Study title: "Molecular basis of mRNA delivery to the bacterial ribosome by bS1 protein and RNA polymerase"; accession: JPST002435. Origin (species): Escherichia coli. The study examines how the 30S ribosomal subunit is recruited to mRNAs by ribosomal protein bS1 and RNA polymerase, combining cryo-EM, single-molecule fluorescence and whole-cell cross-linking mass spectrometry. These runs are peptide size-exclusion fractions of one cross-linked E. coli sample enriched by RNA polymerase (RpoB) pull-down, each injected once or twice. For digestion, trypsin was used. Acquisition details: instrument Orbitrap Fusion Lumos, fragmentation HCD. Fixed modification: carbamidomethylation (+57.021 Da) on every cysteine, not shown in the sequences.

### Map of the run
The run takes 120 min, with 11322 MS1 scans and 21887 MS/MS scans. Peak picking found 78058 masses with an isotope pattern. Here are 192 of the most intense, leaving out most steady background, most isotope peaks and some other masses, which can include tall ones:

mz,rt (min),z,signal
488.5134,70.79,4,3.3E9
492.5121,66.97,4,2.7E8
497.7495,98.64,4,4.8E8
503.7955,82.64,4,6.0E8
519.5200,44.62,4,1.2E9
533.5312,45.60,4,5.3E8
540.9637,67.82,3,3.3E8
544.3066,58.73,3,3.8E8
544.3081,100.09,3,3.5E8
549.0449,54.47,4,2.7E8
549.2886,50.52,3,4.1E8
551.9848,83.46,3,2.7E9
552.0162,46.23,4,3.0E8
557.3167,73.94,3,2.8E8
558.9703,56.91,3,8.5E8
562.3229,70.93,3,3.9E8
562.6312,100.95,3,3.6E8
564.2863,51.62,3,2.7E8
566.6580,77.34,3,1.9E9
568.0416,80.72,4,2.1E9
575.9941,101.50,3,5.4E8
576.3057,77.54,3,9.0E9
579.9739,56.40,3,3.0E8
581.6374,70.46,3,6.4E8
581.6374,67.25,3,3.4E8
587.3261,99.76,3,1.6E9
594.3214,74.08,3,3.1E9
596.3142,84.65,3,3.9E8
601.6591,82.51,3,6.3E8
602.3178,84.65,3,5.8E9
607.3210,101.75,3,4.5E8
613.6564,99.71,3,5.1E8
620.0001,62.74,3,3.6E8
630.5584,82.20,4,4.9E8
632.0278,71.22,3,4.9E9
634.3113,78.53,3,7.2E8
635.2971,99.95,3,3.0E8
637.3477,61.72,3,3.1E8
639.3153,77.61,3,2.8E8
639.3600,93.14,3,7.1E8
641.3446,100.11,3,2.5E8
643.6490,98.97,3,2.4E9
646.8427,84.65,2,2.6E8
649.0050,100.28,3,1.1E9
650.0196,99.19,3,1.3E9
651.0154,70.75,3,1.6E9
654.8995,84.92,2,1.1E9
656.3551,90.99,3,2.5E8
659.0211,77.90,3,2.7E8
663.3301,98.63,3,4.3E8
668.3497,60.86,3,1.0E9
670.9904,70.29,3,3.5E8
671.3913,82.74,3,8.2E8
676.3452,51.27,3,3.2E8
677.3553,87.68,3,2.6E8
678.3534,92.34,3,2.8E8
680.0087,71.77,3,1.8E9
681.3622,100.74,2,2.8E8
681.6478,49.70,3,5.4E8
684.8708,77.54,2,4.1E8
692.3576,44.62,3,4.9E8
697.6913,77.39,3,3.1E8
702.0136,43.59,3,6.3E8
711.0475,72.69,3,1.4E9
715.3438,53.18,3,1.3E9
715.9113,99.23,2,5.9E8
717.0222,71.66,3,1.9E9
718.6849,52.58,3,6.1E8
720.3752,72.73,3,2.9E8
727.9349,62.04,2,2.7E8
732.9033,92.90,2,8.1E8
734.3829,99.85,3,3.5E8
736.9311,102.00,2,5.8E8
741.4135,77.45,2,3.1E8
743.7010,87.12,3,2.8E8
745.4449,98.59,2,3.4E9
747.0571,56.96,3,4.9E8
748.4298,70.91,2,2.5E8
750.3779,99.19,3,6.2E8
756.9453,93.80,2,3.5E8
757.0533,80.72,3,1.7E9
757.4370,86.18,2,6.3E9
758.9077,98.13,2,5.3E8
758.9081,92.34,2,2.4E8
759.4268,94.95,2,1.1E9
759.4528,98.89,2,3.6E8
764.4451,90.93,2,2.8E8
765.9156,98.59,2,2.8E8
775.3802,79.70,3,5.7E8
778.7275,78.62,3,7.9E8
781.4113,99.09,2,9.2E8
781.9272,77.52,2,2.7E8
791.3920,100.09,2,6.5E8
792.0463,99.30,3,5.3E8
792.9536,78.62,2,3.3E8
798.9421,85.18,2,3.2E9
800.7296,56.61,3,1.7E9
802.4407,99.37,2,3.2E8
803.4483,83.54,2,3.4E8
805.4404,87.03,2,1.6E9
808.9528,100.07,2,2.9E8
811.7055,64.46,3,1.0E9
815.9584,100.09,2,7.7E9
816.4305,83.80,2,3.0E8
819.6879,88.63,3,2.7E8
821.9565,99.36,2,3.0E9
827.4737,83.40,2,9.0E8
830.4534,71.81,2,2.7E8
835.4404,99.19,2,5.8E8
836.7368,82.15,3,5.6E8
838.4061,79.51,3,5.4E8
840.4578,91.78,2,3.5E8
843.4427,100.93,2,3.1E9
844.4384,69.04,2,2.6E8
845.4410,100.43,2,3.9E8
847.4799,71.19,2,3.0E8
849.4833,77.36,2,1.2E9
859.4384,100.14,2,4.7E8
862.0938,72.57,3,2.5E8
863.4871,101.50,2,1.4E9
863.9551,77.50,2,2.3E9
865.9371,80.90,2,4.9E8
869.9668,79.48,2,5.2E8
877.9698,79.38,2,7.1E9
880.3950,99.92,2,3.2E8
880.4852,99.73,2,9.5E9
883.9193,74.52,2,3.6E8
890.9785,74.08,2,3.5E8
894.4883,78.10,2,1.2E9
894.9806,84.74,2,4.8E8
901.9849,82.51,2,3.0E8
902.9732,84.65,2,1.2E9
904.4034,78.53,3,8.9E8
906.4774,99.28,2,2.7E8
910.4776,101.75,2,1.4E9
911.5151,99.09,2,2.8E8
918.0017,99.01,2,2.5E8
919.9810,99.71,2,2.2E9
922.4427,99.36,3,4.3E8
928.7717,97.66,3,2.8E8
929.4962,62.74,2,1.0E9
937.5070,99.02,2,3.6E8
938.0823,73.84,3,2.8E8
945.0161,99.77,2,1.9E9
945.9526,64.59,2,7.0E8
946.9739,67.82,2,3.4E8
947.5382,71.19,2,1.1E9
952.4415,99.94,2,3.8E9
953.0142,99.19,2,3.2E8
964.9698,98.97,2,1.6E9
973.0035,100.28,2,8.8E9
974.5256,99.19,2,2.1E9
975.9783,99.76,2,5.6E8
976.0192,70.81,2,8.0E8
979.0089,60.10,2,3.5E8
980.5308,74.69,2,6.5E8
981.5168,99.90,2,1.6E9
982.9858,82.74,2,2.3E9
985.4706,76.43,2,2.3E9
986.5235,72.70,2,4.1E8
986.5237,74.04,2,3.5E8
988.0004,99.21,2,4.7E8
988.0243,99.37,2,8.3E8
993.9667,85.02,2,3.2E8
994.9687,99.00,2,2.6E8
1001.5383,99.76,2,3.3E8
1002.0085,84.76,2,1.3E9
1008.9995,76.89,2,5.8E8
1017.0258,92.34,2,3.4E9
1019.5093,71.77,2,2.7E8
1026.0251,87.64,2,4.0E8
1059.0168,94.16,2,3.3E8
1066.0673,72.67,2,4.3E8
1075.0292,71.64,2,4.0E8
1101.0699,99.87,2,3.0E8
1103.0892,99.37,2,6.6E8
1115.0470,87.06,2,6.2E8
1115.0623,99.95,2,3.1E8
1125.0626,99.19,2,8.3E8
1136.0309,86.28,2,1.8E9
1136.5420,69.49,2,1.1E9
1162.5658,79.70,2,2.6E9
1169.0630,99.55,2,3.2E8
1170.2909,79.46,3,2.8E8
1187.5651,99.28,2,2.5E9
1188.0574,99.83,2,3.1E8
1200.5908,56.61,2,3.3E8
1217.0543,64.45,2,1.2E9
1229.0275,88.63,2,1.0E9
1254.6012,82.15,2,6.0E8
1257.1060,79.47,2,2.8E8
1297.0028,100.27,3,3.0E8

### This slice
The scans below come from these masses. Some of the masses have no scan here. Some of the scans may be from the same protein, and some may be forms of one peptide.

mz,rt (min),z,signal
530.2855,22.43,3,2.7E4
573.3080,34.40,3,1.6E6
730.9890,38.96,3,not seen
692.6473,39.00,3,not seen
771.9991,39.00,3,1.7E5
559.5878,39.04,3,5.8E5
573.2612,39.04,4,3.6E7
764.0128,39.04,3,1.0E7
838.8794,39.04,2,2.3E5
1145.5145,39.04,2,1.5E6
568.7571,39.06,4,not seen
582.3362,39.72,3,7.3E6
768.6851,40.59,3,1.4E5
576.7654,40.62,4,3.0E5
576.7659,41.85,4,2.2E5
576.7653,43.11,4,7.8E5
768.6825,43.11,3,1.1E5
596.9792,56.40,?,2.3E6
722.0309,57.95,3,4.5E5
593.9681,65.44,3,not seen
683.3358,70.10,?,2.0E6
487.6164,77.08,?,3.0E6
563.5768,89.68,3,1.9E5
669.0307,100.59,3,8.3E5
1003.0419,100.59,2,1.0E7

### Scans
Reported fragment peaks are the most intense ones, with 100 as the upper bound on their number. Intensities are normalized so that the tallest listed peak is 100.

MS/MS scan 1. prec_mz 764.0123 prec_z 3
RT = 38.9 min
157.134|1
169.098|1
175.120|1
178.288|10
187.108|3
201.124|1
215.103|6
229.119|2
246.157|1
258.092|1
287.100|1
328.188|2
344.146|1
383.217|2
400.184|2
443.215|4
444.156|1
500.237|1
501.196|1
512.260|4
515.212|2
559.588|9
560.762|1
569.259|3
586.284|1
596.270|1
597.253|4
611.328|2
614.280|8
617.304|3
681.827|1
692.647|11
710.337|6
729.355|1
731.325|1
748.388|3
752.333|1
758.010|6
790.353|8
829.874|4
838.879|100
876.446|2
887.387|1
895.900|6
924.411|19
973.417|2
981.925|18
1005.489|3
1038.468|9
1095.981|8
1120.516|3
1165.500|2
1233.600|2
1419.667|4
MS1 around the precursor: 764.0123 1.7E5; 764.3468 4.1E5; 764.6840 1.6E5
Ranked matches:
1. VDLDGNPCGELDEQHVEHAR, confident
Peak labels: 175.120 = y_1 | 187.108 = a_2 | 201.124 = internal DL-CO | 215.103 = b_2 | 229.119 = internal DL | 246.157 = y_2 | 258.092 = internal PC | 287.100 = internal DGN | 328.188 = b_3 | 344.146 = internal DLD | 383.217 = y_3 | 400.184 = internal LDGN | 443.215 = b_4 | 444.156 = internal PCGE | 500.237 = b_5 | 512.260 = y_4 | 560.762 = y_9++ | 586.284 = a_6 | 596.270 = b_6-H2O | 597.253 = b_6-NH3 | 611.328 = y_5 | 614.280 = b_6 | 617.304 = y_10++ | 681.827 = y_11++ | 692.647 = y_18+++ | 710.337 = y_12++ | 748.388 = y_6 | 758.010 = p-H2O+++ | 790.353 = y_13++ | 829.874 = y_14-H2O++ | 838.879 = y_14++ | 876.446 = y_7 | 887.387 = y_15-NH3++ | 895.900 = y_15++ | 924.411 = y_16++ | 973.417 = y_17-NH3++ | 981.925 = y_17++ | 1005.489 = y_8 | 1038.468 = y_18++ | 1095.981 = y_19++ | 1120.516 = y_9 | 1233.600 = y_10 | 1419.667 = y_12

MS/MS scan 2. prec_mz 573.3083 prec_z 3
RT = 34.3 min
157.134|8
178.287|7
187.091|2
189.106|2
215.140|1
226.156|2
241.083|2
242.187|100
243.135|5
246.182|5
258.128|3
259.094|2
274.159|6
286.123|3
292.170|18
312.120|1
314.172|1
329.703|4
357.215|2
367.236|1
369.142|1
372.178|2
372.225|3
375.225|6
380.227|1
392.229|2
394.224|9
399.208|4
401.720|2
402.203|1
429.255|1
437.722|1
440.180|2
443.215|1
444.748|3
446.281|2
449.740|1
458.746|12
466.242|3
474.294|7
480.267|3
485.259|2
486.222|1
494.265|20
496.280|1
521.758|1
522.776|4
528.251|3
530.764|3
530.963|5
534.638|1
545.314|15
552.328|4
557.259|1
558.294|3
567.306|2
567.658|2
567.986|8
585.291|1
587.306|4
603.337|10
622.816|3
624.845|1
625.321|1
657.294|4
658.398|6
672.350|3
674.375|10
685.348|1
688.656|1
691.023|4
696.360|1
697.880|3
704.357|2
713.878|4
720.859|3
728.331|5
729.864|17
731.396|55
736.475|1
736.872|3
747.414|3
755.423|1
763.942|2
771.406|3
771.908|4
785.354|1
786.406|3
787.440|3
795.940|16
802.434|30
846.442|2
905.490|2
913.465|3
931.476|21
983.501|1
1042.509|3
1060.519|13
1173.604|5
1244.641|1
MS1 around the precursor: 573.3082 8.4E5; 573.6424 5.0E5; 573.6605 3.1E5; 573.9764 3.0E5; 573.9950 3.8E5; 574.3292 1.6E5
Ranked matches: no reliable match

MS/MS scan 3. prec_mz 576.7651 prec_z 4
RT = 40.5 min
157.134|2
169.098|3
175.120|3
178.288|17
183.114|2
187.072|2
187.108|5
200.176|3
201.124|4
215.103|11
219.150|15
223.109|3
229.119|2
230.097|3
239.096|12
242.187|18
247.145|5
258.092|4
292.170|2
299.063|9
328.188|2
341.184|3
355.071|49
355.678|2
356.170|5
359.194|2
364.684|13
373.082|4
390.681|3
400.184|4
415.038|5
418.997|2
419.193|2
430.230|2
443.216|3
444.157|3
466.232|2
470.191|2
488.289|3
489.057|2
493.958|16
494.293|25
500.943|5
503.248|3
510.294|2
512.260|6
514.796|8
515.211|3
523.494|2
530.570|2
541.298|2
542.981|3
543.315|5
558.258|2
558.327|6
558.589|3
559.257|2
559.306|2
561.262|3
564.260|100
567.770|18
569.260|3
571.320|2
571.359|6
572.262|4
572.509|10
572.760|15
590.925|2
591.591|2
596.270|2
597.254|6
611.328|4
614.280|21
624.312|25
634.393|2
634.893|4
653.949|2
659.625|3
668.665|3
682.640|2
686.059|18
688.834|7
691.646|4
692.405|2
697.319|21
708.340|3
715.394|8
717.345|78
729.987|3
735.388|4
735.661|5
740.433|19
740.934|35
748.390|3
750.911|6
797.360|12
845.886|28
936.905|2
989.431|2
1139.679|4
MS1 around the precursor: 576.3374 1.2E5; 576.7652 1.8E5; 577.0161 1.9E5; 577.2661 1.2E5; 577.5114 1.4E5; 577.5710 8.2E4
Ranked matches: no peptide assigned

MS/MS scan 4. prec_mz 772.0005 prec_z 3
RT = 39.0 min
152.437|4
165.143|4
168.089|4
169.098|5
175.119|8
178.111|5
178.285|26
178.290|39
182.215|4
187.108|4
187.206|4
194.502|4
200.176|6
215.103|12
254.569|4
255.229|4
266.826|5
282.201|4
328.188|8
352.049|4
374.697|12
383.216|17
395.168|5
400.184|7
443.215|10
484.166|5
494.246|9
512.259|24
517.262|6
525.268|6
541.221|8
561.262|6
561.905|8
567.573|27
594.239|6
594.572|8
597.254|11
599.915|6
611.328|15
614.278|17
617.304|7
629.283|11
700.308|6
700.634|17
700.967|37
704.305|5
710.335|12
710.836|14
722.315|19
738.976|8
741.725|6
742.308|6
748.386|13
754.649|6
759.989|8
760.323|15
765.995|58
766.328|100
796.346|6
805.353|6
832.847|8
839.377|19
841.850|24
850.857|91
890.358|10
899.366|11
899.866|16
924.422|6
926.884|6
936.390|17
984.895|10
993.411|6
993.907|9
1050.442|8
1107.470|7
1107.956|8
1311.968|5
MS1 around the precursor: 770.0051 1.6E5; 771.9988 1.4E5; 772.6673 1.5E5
Relative to scan 1, this peptide measures about 23.96 Da heavier. Recurring here: scan 1's b_3, b_4, b_6, y_1, y_3, y_4, y_5 and y_6. Shifted by that mass, divided by the ion's charge: scan 1's y_10++ to 629.283, y_12++ to 722.315, y_14++ to 850.857, y_16++ to 936.390, y_17++ to 993.907.
Ranked matches:
1. VDLDGNPCGELDEQHVEHAR and an aluminium ion in place of three protons (+23.958 Da), position not fixed by the fragments, probable
Peak labels: 175.119 = y_1 | 187.108 = a_2 | 215.103 = b_2 | 328.188 = b_3 | 374.697 = y_6++ | 383.216 = y_3 | 395.168 = internal EQH | 400.184 = internal LDGN | 443.215 = b_4 | 494.246 = y_4-H2O | 512.259 = y_4 | 597.254 = b_6-NH3 | 611.328 = y_5 | 614.278 = b_6 | 629.283 = y_10++ | 700.634 = y_18+++ | 700.967 = y_18+++ isotope | 722.315 = y_12++ | 738.976 = y_19+++ | 748.386 = y_6 | 765.995 = p-H2O+++ | 766.328 = p-NH3+++ | 841.850 = y_14-H2O++ | 850.857 = y_14++ | 899.366 = y_15-NH3++ | 899.866 = y_15-NH3++ isotope | 936.390 = y_16++ | 984.895 = y_17-H2O++ | 993.907 = y_17++ | 1050.442 = y_18++ | 1107.956 = y_19++

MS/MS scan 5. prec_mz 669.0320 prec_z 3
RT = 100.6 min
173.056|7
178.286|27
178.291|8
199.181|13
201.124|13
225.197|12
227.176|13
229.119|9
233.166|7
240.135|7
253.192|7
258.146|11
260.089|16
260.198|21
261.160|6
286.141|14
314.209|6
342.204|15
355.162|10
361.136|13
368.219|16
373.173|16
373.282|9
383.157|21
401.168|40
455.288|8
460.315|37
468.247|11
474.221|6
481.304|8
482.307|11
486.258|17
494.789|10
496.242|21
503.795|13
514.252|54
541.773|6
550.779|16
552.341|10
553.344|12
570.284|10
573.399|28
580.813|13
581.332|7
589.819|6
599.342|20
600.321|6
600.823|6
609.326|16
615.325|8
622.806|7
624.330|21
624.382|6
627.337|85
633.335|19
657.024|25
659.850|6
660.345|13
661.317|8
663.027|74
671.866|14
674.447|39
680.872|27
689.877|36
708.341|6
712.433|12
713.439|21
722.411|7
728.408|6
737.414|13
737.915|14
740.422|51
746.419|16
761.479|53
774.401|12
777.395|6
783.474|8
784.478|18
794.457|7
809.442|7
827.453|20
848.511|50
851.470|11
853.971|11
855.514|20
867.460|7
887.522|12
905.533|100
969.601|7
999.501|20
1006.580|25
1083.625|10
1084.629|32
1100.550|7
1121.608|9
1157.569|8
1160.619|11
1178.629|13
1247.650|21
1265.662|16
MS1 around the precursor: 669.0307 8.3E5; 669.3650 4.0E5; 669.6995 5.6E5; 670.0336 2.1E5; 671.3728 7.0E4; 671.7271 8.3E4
Ranked matches:
1. NGLDLILSGDTGSSTISLLK selected as M+1, probable
Peak labels: 173.056 = internal GD | 199.181 = internal LI-CO | 201.124 = internal LS | 227.176 = internal LI | 229.119 = internal LD | 240.135 = internal LSG-H2O | 258.146 = internal LSG | 260.089 = internal SGD | 260.198 = y_2 | 286.141 = internal GLD | 314.209 = internal ILS | 342.204 = internal LDL | 361.136 = internal SGDT | 373.173 = internal LSGD | 373.282 = y_3 | 383.157 = b_4-NH3 | 455.288 = internal LDLI | 460.315 = y_4 | 494.789 = y_10-H2O++ | 496.242 = b_5-NH3 | 503.795 = y_10++ | 573.399 = y_5 | 580.813 = y_12-H2O++ | 589.819 = y_12++ | 609.326 = b_6-NH3 | 624.330 = y_13-H2O++ | 633.335 = y_13++ | 663.027 = p-NH3+++ | 674.447 = y_6 | 680.872 = y_14-H2O++ | 689.877 = y_14++ | 722.411 = b_7-NH3 | 737.414 = y_15-H2O++ | 737.915 = y_15-H2O++ isotope | 746.419 = y_15++ | 761.479 = y_7 | 809.442 = b_8-NH3 | 848.511 = y_8 | 851.470 = y_17-H2O++ | 887.522 = y_9-H2O | 905.533 = y_9 | 1006.580 = y_10 | 1121.608 = y_11 | 1160.619 = y_12-H2O | 1178.629 = y_12 | 1247.650 = y_13-H2O | 1265.662 = y_13

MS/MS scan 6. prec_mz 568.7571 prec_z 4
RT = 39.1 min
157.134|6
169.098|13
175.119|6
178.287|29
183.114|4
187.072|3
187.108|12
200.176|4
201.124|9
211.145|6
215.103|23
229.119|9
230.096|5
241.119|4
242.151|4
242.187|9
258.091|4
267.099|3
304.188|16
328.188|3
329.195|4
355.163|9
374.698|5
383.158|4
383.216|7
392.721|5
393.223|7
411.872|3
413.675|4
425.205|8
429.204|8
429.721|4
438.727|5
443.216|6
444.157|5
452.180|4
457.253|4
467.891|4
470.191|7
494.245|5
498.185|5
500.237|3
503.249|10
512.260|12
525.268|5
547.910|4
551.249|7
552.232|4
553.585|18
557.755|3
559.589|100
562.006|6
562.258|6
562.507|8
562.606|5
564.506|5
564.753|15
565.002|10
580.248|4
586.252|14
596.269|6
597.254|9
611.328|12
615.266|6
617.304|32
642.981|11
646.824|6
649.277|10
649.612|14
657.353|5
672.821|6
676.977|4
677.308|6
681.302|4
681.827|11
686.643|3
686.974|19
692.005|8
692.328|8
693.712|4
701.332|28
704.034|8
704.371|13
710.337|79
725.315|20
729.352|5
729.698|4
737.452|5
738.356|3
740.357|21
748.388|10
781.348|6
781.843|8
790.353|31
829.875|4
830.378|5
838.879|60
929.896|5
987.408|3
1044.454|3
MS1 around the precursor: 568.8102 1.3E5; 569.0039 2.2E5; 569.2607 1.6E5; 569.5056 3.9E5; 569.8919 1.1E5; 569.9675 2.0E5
Ranked matches: unknown

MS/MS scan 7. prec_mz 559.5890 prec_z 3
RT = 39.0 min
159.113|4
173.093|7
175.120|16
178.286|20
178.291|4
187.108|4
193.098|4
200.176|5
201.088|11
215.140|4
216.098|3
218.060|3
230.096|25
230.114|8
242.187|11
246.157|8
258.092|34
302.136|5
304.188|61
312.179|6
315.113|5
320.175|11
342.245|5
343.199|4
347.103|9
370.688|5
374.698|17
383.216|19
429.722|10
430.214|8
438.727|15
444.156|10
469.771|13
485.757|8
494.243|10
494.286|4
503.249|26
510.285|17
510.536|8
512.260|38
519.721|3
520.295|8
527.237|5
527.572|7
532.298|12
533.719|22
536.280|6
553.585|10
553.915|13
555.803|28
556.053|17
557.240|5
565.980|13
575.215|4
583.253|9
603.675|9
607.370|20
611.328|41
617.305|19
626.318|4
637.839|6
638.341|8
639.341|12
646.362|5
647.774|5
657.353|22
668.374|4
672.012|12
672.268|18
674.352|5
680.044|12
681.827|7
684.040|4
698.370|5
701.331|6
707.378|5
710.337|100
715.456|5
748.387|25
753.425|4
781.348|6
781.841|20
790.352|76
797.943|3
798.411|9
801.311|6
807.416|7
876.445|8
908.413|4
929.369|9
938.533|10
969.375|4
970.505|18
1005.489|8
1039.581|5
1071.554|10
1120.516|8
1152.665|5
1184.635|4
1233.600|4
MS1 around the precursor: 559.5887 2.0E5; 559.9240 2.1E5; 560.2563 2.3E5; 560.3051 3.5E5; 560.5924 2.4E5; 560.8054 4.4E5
Relative to scan 1, this peptide measures about 613.27 Da lighter. The two peak together, so the shorter may have broken off the longer in the ion source. The peaks in common include that scan's y_7, y_8, y_9, y_10, y_10++, y_11++, y_12++ and y_13++.
Ranked matches:
1. PCGELDEQHVEHAR, confident
Peak labels: 175.120 = y_1 | 218.060 = internal CG | 230.096 = a_2 | 246.157 = y_2 | 258.092 = b_2 | 315.113 = b_3 | 347.103 = internal CGE | 374.698 = y_6++ | 383.216 = y_3 | 429.722 = y_7-H2O++ | 430.214 = y_7-NH3++ | 438.727 = y_7++ | 444.156 = b_4 | 494.243 = y_4-H2O | 503.249 = y_8++ | 512.260 = y_4 | 527.237 = y_13+++ | 527.572 = y_13+++ isotope | 533.719 = b_9++ | 553.585 = p-H2O+++ | 553.915 = p-NH3+++ | 557.240 = b_5 | 583.253 = b_10++ | 611.328 = y_5 | 617.305 = y_10++ | 647.774 = b_11++ | 672.268 = b_6 | 681.827 = y_11++ | 701.331 = y_12-H2O++ | 710.337 = y_12++ | 748.387 = y_6 | 781.348 = y_13-H2O++ | 781.841 = y_13-NH3++ | 790.352 = y_13++ | 801.311 = b_7 | 876.445 = y_7 | 929.369 = b_8 | 1005.489 = y_8 | 1120.516 = y_9 | 1233.600 = y_10

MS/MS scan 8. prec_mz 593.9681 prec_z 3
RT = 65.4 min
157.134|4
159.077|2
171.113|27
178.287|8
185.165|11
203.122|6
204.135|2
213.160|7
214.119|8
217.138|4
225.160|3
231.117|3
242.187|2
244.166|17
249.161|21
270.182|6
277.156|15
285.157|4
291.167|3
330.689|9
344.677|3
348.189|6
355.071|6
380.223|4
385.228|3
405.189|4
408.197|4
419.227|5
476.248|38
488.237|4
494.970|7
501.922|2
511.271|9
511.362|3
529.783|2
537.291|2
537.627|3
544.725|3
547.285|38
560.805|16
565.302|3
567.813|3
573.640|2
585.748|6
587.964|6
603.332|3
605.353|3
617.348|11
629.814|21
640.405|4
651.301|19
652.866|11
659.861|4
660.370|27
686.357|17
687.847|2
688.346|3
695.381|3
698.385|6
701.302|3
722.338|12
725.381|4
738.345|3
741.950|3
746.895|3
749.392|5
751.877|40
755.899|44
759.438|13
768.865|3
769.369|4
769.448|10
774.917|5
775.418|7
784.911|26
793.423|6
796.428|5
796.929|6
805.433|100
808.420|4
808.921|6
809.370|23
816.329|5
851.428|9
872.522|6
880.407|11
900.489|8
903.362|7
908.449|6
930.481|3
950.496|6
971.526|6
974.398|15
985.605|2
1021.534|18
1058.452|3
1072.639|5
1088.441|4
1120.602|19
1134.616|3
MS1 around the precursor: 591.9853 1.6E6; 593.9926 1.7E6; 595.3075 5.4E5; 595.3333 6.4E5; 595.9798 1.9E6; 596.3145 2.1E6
Ranked matches:
1. VKGLIEEMASAYEDPK, probable
Peak labels: 244.166 = y_2 | 385.228 = b_7++ | 405.189 = y_7++ | 488.237 = y_4 | 511.362 = b_5 | 529.783 = b_10++ | 565.302 = b_11++ | 587.964 = p-H2O+++ | 640.405 = b_6 | 651.301 = y_5 | 722.338 = y_6 | 768.865 = b_14++ | 769.369 = b_14++ isotope | 769.448 = b_7 | 809.370 = y_7 | 880.407 = y_8 | 900.489 = b_8 | 971.526 = b_9

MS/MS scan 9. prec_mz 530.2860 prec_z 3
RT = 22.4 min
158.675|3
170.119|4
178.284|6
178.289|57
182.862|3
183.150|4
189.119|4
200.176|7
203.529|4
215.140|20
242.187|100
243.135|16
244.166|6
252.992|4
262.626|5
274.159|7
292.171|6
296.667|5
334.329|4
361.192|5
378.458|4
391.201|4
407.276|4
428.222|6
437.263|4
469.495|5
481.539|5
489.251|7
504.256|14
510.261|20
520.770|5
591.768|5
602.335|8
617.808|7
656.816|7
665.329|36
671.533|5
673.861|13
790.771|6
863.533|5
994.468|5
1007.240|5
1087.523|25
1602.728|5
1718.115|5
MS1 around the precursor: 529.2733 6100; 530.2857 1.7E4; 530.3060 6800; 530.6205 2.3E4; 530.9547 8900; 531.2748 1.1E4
Ranked matches: unknown

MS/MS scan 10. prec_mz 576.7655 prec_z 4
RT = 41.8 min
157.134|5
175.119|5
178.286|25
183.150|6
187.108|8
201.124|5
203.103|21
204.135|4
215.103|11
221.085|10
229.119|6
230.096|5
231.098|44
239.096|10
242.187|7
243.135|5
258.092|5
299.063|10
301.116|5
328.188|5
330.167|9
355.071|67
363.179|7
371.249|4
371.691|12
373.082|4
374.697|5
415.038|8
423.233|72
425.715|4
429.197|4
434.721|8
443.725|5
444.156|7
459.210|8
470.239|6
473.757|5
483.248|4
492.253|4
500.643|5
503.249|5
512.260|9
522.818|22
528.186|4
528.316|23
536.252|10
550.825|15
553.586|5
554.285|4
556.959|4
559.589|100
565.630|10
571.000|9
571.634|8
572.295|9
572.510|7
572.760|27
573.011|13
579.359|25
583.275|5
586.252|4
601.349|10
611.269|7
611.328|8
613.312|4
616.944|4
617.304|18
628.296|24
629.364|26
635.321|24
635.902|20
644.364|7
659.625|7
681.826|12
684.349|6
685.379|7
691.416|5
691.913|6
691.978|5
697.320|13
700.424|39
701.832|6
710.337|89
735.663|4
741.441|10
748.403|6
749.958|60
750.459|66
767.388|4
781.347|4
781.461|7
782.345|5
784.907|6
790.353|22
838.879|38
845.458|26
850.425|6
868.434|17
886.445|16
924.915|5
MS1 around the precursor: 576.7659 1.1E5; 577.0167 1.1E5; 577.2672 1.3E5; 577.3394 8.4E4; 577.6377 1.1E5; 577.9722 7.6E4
Ranked matches: not identified

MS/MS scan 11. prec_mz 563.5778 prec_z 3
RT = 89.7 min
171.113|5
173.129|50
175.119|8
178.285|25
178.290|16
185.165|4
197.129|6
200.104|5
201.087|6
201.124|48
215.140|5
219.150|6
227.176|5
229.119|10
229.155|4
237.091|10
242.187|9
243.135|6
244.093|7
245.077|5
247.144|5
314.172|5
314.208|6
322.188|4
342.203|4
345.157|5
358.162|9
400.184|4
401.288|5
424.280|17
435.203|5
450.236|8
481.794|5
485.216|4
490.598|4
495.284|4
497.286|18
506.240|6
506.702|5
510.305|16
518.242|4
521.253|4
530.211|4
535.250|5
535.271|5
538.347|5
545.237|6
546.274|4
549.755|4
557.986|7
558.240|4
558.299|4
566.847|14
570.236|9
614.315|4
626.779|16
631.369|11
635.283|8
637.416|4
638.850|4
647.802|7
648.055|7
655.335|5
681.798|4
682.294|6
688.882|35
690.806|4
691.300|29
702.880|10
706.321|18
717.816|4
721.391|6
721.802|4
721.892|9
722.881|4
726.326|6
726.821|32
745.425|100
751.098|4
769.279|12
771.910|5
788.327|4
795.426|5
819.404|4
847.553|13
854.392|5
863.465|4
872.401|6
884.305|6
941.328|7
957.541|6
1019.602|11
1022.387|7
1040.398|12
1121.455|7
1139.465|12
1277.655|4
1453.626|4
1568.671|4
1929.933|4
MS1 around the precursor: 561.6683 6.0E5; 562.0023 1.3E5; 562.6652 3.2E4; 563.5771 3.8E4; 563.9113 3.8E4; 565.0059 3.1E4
Ranked matches:
1. LDQMEQDGVVLEAMS + an aluminium ion in place of three protons (+23.958 Da) (site open), possible
Peak labels: 201.124 = a_2 | 229.119 = b_2 | 237.091 = y_2 | 769.279 = b_6 | 884.305 = b_7 | 941.328 = b_8 | 1022.387 = b_9-H2O | 1040.398 = b_9 | 1121.455 = b_10-H2O | 1139.465 = b_10

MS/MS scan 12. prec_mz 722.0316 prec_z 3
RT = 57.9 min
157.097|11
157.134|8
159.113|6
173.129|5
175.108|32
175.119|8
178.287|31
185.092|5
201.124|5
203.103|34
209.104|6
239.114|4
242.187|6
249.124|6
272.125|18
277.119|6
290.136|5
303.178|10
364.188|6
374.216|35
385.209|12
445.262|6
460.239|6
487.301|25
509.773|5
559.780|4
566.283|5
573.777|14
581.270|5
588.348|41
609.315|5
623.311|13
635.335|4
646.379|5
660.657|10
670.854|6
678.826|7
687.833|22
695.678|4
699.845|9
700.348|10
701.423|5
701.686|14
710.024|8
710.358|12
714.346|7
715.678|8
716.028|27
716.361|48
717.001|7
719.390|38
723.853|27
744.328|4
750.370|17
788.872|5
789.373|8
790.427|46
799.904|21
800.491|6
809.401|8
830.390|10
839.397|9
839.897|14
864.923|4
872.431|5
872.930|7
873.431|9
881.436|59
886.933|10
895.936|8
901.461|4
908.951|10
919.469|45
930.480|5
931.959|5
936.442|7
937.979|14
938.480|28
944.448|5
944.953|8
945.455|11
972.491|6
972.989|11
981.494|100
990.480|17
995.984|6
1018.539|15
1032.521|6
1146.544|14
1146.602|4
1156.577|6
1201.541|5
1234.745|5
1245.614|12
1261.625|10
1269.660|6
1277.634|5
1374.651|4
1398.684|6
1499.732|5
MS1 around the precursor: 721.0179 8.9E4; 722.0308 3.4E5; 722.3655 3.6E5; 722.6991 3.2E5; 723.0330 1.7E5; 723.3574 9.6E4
Ranked matches:
1. TTSLYVTHDQVEAMTLAQR, confident
Peak labels: 173.129 = internal SL-CO | 175.108 = a_2 | 175.119 = y_1 | 185.092 = b_2-H2O | 201.124 = internal SL | 203.103 = b_2 | 239.114 = internal TH | 272.125 = b_3-H2O | 290.136 = b_3 | 303.178 = y_2 | 364.188 = internal SLY | 374.216 = y_3 | 385.209 = b_4-H2O | 460.239 = y_8++ | 487.301 = y_4 | 509.773 = y_9++ | 566.283 = b_5 | 573.777 = b_10++ | 588.348 = y_5 | 623.311 = b_11++ | 678.826 = b_12-H2O++ | 687.833 = b_12++ | 699.845 = y_12++ | 700.348 = y_12++ isotope | 714.346 = b_13-H2O++ | 716.028 = p-H2O+++ | 716.361 = p-NH3+++ | 719.390 = y_6 | 750.370 = y_13++ | 788.872 = b_14++ | 789.373 = b_14++ isotope | 790.427 = y_7 | 799.904 = y_14++ | 830.390 = b_15-H2O++ | 839.397 = b_15++ | 839.897 = b_15++ isotope | 872.431 = y_15-H2O++ | 872.930 = y_15-NH3++ | 873.431 = y_15-NH3++ isotope | 881.436 = y_15++ | 886.933 = b_16-H2O++ | 895.936 = b_16++ | 901.461 = y_8-H2O | 919.469 = y_8 | 937.979 = y_16++ | 938.480 = y_16++ isotope | 972.491 = y_17-H2O++ | 972.989 = y_17-NH3++ | 981.494 = y_17++ | 1018.539 = y_9 | 1146.544 = b_10 | 1146.602 = y_10 | 1245.614 = b_11 | 1261.625 = y_11 | 1374.651 = b_12 | 1398.684 = y_12 | 1499.732 = y_13

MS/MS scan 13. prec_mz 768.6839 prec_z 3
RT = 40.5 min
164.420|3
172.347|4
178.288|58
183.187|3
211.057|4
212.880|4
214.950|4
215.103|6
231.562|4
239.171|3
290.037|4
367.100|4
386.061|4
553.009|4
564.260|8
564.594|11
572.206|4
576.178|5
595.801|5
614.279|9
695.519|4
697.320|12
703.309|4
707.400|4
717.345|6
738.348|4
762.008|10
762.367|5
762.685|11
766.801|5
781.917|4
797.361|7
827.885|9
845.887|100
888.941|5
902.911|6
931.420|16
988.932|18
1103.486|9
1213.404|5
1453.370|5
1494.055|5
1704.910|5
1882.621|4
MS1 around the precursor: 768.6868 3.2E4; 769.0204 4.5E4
Ranked matches:
1. VDLDGNPCGE[+14.0157]LDEQHVEHAR, unlikely
2. VDLDGNPCGELDE[+14.0157]QHVEHAR, unlikely
3. VDLDGNPCGELDEQHVE[+14.0157]HAR, unlikely
Peak labels for the leading candidate: 215.103 = b_2 | 614.279 = b_6 | 697.320 = y_18+++ | 717.345 = y_12++ | 762.685 = p-H2O+++ | 797.361 = y_13++ | 845.887 = y_14++ | 902.911 = y_15++ | 931.420 = y_16++ | 988.932 = y_17++ | 1103.486 = y_9-NH3

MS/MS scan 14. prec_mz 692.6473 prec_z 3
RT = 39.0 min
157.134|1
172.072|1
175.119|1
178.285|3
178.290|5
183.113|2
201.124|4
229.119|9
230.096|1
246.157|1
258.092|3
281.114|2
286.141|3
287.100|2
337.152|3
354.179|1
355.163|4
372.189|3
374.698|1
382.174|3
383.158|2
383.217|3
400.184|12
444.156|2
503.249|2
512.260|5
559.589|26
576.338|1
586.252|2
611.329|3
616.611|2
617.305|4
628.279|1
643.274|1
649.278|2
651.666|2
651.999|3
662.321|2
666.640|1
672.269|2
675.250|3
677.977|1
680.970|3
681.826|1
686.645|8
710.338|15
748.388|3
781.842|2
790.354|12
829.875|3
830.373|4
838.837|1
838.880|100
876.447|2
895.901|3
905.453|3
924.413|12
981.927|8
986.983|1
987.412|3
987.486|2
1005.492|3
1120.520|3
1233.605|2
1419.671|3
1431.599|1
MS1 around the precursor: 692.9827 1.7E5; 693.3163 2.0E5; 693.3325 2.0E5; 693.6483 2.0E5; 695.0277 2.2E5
Compared with scan 1, this peptide measures about 214.10 Da lighter. Shared peaks include that scan's y_11++, y_12, y_12++, y_13++, y_14++, y_15++, y_16++ and y_17++. Moved by the same mass: scan 1's b_4 to 229.119 (b_2 here), b_5 to 286.141 (b_3 here), b_6 to 400.184 (b_4 here).
Ranked matches:
1. LDGNPCGELDEQHVEHAR, confident
Peak labels: 172.072 = internal GN | 175.119 = y_1 | 201.124 = a_2 | 229.119 = b_2 | 230.096 = internal PC-CO | 246.157 = y_2 | 258.092 = internal PC | 286.141 = b_3 | 287.100 = internal DGN | 372.189 = a_4 | 374.698 = y_6++ | 382.174 = b_4-H2O | 383.158 = b_4-NH3 | 383.217 = y_3 | 400.184 = b_4 | 444.156 = internal PCGE | 503.249 = y_8++ | 512.260 = y_4 | 611.329 = y_5 | 616.611 = y_16+++ | 617.305 = y_10++ | 672.269 = internal PCGELD | 681.826 = y_11++ | 686.645 = p-H2O+++ | 710.338 = y_12++ | 748.388 = y_6 | 781.842 = y_13-NH3++ | 790.354 = y_13++ | 829.875 = y_14-H2O++ | 830.373 = y_14-NH3++ | 838.880 = y_14++ | 876.447 = y_7 | 895.901 = y_15++ | 924.413 = y_16++ | 981.927 = y_17++ | 987.486 = y_8-H2O | 1005.492 = y_8 | 1120.520 = y_9 | 1233.605 = y_10 | 1419.671 = y_12

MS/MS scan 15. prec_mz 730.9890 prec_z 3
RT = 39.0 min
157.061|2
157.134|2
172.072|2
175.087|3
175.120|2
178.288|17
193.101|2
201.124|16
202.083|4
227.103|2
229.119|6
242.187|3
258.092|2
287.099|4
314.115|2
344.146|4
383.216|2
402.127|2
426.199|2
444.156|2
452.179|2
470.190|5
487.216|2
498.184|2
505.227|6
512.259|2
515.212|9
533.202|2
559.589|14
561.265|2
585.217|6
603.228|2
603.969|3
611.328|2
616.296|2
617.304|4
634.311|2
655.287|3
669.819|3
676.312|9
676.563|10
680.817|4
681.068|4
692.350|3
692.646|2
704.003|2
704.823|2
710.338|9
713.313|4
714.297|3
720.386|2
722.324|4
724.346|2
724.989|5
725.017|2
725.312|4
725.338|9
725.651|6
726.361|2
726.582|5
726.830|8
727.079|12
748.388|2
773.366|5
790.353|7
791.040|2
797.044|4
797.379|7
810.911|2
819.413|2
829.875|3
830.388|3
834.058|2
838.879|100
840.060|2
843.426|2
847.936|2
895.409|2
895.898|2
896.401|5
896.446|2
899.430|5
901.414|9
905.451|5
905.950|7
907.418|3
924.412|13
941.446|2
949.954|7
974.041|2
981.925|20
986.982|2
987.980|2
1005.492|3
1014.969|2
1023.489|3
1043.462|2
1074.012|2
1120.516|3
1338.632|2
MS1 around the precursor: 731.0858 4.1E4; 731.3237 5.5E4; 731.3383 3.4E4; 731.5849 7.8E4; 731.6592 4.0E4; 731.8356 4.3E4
Compared with scan 1, the neutral mass is about 99.07 Da lighter. The peaks in common include that scan's y_10++, y_12++, y_13++, y_14++, y_15++, y_16++, y_17++ and y_18+++. Shifted by that mass: scan 1's b_3 to 229.119 (b_2 here), b_4 to 344.146 (b_3 here), b_6 to 515.212 (b_5 here).
Ranked matches:
1. DLDGNPCGELDEQHVEHAR, confident
Peak labels: 172.072 = internal GN | 175.120 = y_1 | 201.124 = a_2 | 229.119 = b_2 | 258.092 = internal PC | 287.099 = internal DGN | 344.146 = b_3 | 383.216 = y_3 | 444.156 = internal PCGE | 487.216 = a_5 | 498.184 = b_5-NH3 | 512.259 = y_4 | 515.212 = b_5 | 611.328 = y_5 | 617.304 = y_10++ | 692.646 = y_18+++ | 710.338 = y_12++ | 724.989 = p-H2O+++ | 725.312 = p-NH3+++ | 725.651 = p-NH3+++ isotope | 748.388 = y_6 | 790.353 = y_13++ | 829.875 = y_14-H2O++ | 838.879 = y_14++ | 895.898 = y_15++ | 896.401 = y_15++ isotope | 924.412 = y_16++ | 981.925 = y_17++ | 1005.492 = y_8 | 1120.516 = y_9

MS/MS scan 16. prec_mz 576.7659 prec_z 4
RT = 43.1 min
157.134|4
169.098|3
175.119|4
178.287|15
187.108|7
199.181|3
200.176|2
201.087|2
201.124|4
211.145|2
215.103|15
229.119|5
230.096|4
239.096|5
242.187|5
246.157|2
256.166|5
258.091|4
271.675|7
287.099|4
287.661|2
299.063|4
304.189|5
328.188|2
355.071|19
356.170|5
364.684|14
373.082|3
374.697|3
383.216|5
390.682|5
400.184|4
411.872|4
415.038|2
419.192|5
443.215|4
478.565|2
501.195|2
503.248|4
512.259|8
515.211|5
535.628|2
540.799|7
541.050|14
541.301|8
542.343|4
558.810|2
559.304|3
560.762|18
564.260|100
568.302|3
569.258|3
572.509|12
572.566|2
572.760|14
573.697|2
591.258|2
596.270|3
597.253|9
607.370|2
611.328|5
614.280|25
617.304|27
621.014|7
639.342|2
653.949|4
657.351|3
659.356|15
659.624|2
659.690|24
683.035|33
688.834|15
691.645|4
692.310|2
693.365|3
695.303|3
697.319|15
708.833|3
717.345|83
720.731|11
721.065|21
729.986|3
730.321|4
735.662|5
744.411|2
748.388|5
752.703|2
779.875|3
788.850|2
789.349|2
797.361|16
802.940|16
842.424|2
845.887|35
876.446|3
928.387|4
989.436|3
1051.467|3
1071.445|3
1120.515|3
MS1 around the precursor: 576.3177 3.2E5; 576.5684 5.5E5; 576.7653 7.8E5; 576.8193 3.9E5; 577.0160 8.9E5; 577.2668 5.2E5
Relative to scan 1, the neutral mass is about 14.02 Da heavier. Shared peaks include scan 1's y_3, y_4, y_5, y_6, y_7, y_9, y_9++ and y_10++. Moved by the same mass, divided by the ion's charge: that scan's y_11++ to 688.834, y_12++ to 717.345, y_13++ to 797.361, y_14++ to 845.887, y_18+++ to 697.319.
Ranked matches:
1. VDLDGNPCGE[+14.0157]LDEQHVEHAR, probable
Peak labels: 175.119 = y_1 | 187.108 = a_2 | 201.087 = internal GE[+14.0157] | 201.124 = internal DL-CO | 215.103 = b_2 | 229.119 = internal DL | 230.096 = internal PC-CO | 246.157 = y_2 | 258.091 = internal PC | 287.099 = internal DGN | 328.188 = b_3 | 374.697 = y_6++ | 383.216 = y_3 | 400.184 = internal LDGN | 411.872 = y_10+++ | 443.215 = b_4 | 478.565 = y_12+++ | 503.248 = y_8++ | 512.259 = y_4 | 560.762 = y_9++ | 564.260 = y_14+++ | 572.509 = p-NH3++++ | 572.760 = p-NH3++++ isotope | 596.270 = b_6-H2O | 597.253 = b_6-NH3 | 611.328 = y_5 | 614.280 = b_6 | 617.304 = y_10++ | 659.624 = y_17+++ | 688.834 = y_11++ | 697.319 = y_18+++ | 708.833 = y_12-NH3++ | 717.345 = y_12++ | 735.662 = y_19+++ | 748.388 = y_6 | 788.850 = y_13-NH3++ | 789.349 = y_13-NH3++ isotope | 797.361 = y_13++ | 845.887 = y_14++ | 876.446 = y_7 | 928.387 = b_9 | 1071.445 = b_10 | 1120.515 = y_9

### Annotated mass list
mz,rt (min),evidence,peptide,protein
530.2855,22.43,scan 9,not assigned,-
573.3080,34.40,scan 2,not assigned,-
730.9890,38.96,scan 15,DLDGNPCGELDEQHVEHAR,proQ
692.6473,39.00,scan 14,LDGNPCGELDEQHVEHAR,proQ
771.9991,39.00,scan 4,"VDLDGNPCGELDEQHVEHAR, carrying an aluminium ion in place of three protons (+23.958 Da) at an undetermined site",proQ
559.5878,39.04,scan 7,PCGELDEQHVEHAR,proQ
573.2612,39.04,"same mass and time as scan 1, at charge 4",VDLDGNPCGELDEQHVEHAR,proQ
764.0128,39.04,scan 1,VDLDGNPCGELDEQHVEHAR,proQ
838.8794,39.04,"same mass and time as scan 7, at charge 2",PCGELDEQHVEHAR,proQ
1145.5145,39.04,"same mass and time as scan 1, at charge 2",VDLDGNPCGELDEQHVEHAR,proQ
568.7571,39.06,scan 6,not assigned,-
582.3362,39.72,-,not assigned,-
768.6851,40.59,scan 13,VDLDGNPCGE[+14.0157]LDEQHVEHAR (only a guess),"proQ, if the peptide is right"
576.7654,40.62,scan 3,not assigned,-
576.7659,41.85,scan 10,not assigned,-
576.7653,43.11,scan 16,VDLDGNPCGE[+14.0157]LDEQHVEHAR,proQ
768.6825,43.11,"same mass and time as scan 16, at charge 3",VDLDGNPCGE[+14.0157]LDEQHVEHAR,proQ
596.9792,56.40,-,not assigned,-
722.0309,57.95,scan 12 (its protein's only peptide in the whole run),TTSLYVTHDQVEAMTLAQR,ugpC (rests on one peptide)
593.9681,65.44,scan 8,VKGLIEEMASAYEDPK,tig
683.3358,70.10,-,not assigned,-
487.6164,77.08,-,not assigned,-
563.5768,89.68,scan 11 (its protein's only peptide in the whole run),"LDQMEQDGVVLEAMS, carrying an aluminium ion in place of three protons (+23.958 Da) at an undetermined site (only a guess)","mprA, if the peptide is right (rests on one peptide)"
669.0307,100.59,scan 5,NGLDLILSGDTGSSTISLLK selected as M+1,rapA
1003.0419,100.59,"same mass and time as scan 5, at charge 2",NGLDLILSGDTGSSTISLLK selected as M+1,rapA

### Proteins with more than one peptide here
- Scans 1, 4, 7, 14, 15 and 16: 4 peptides of RNA chaperone ProQ (proQ, Q8XCM4). These scans cover residues 81-100 of its 232 residues. Scan 13 may belong here too.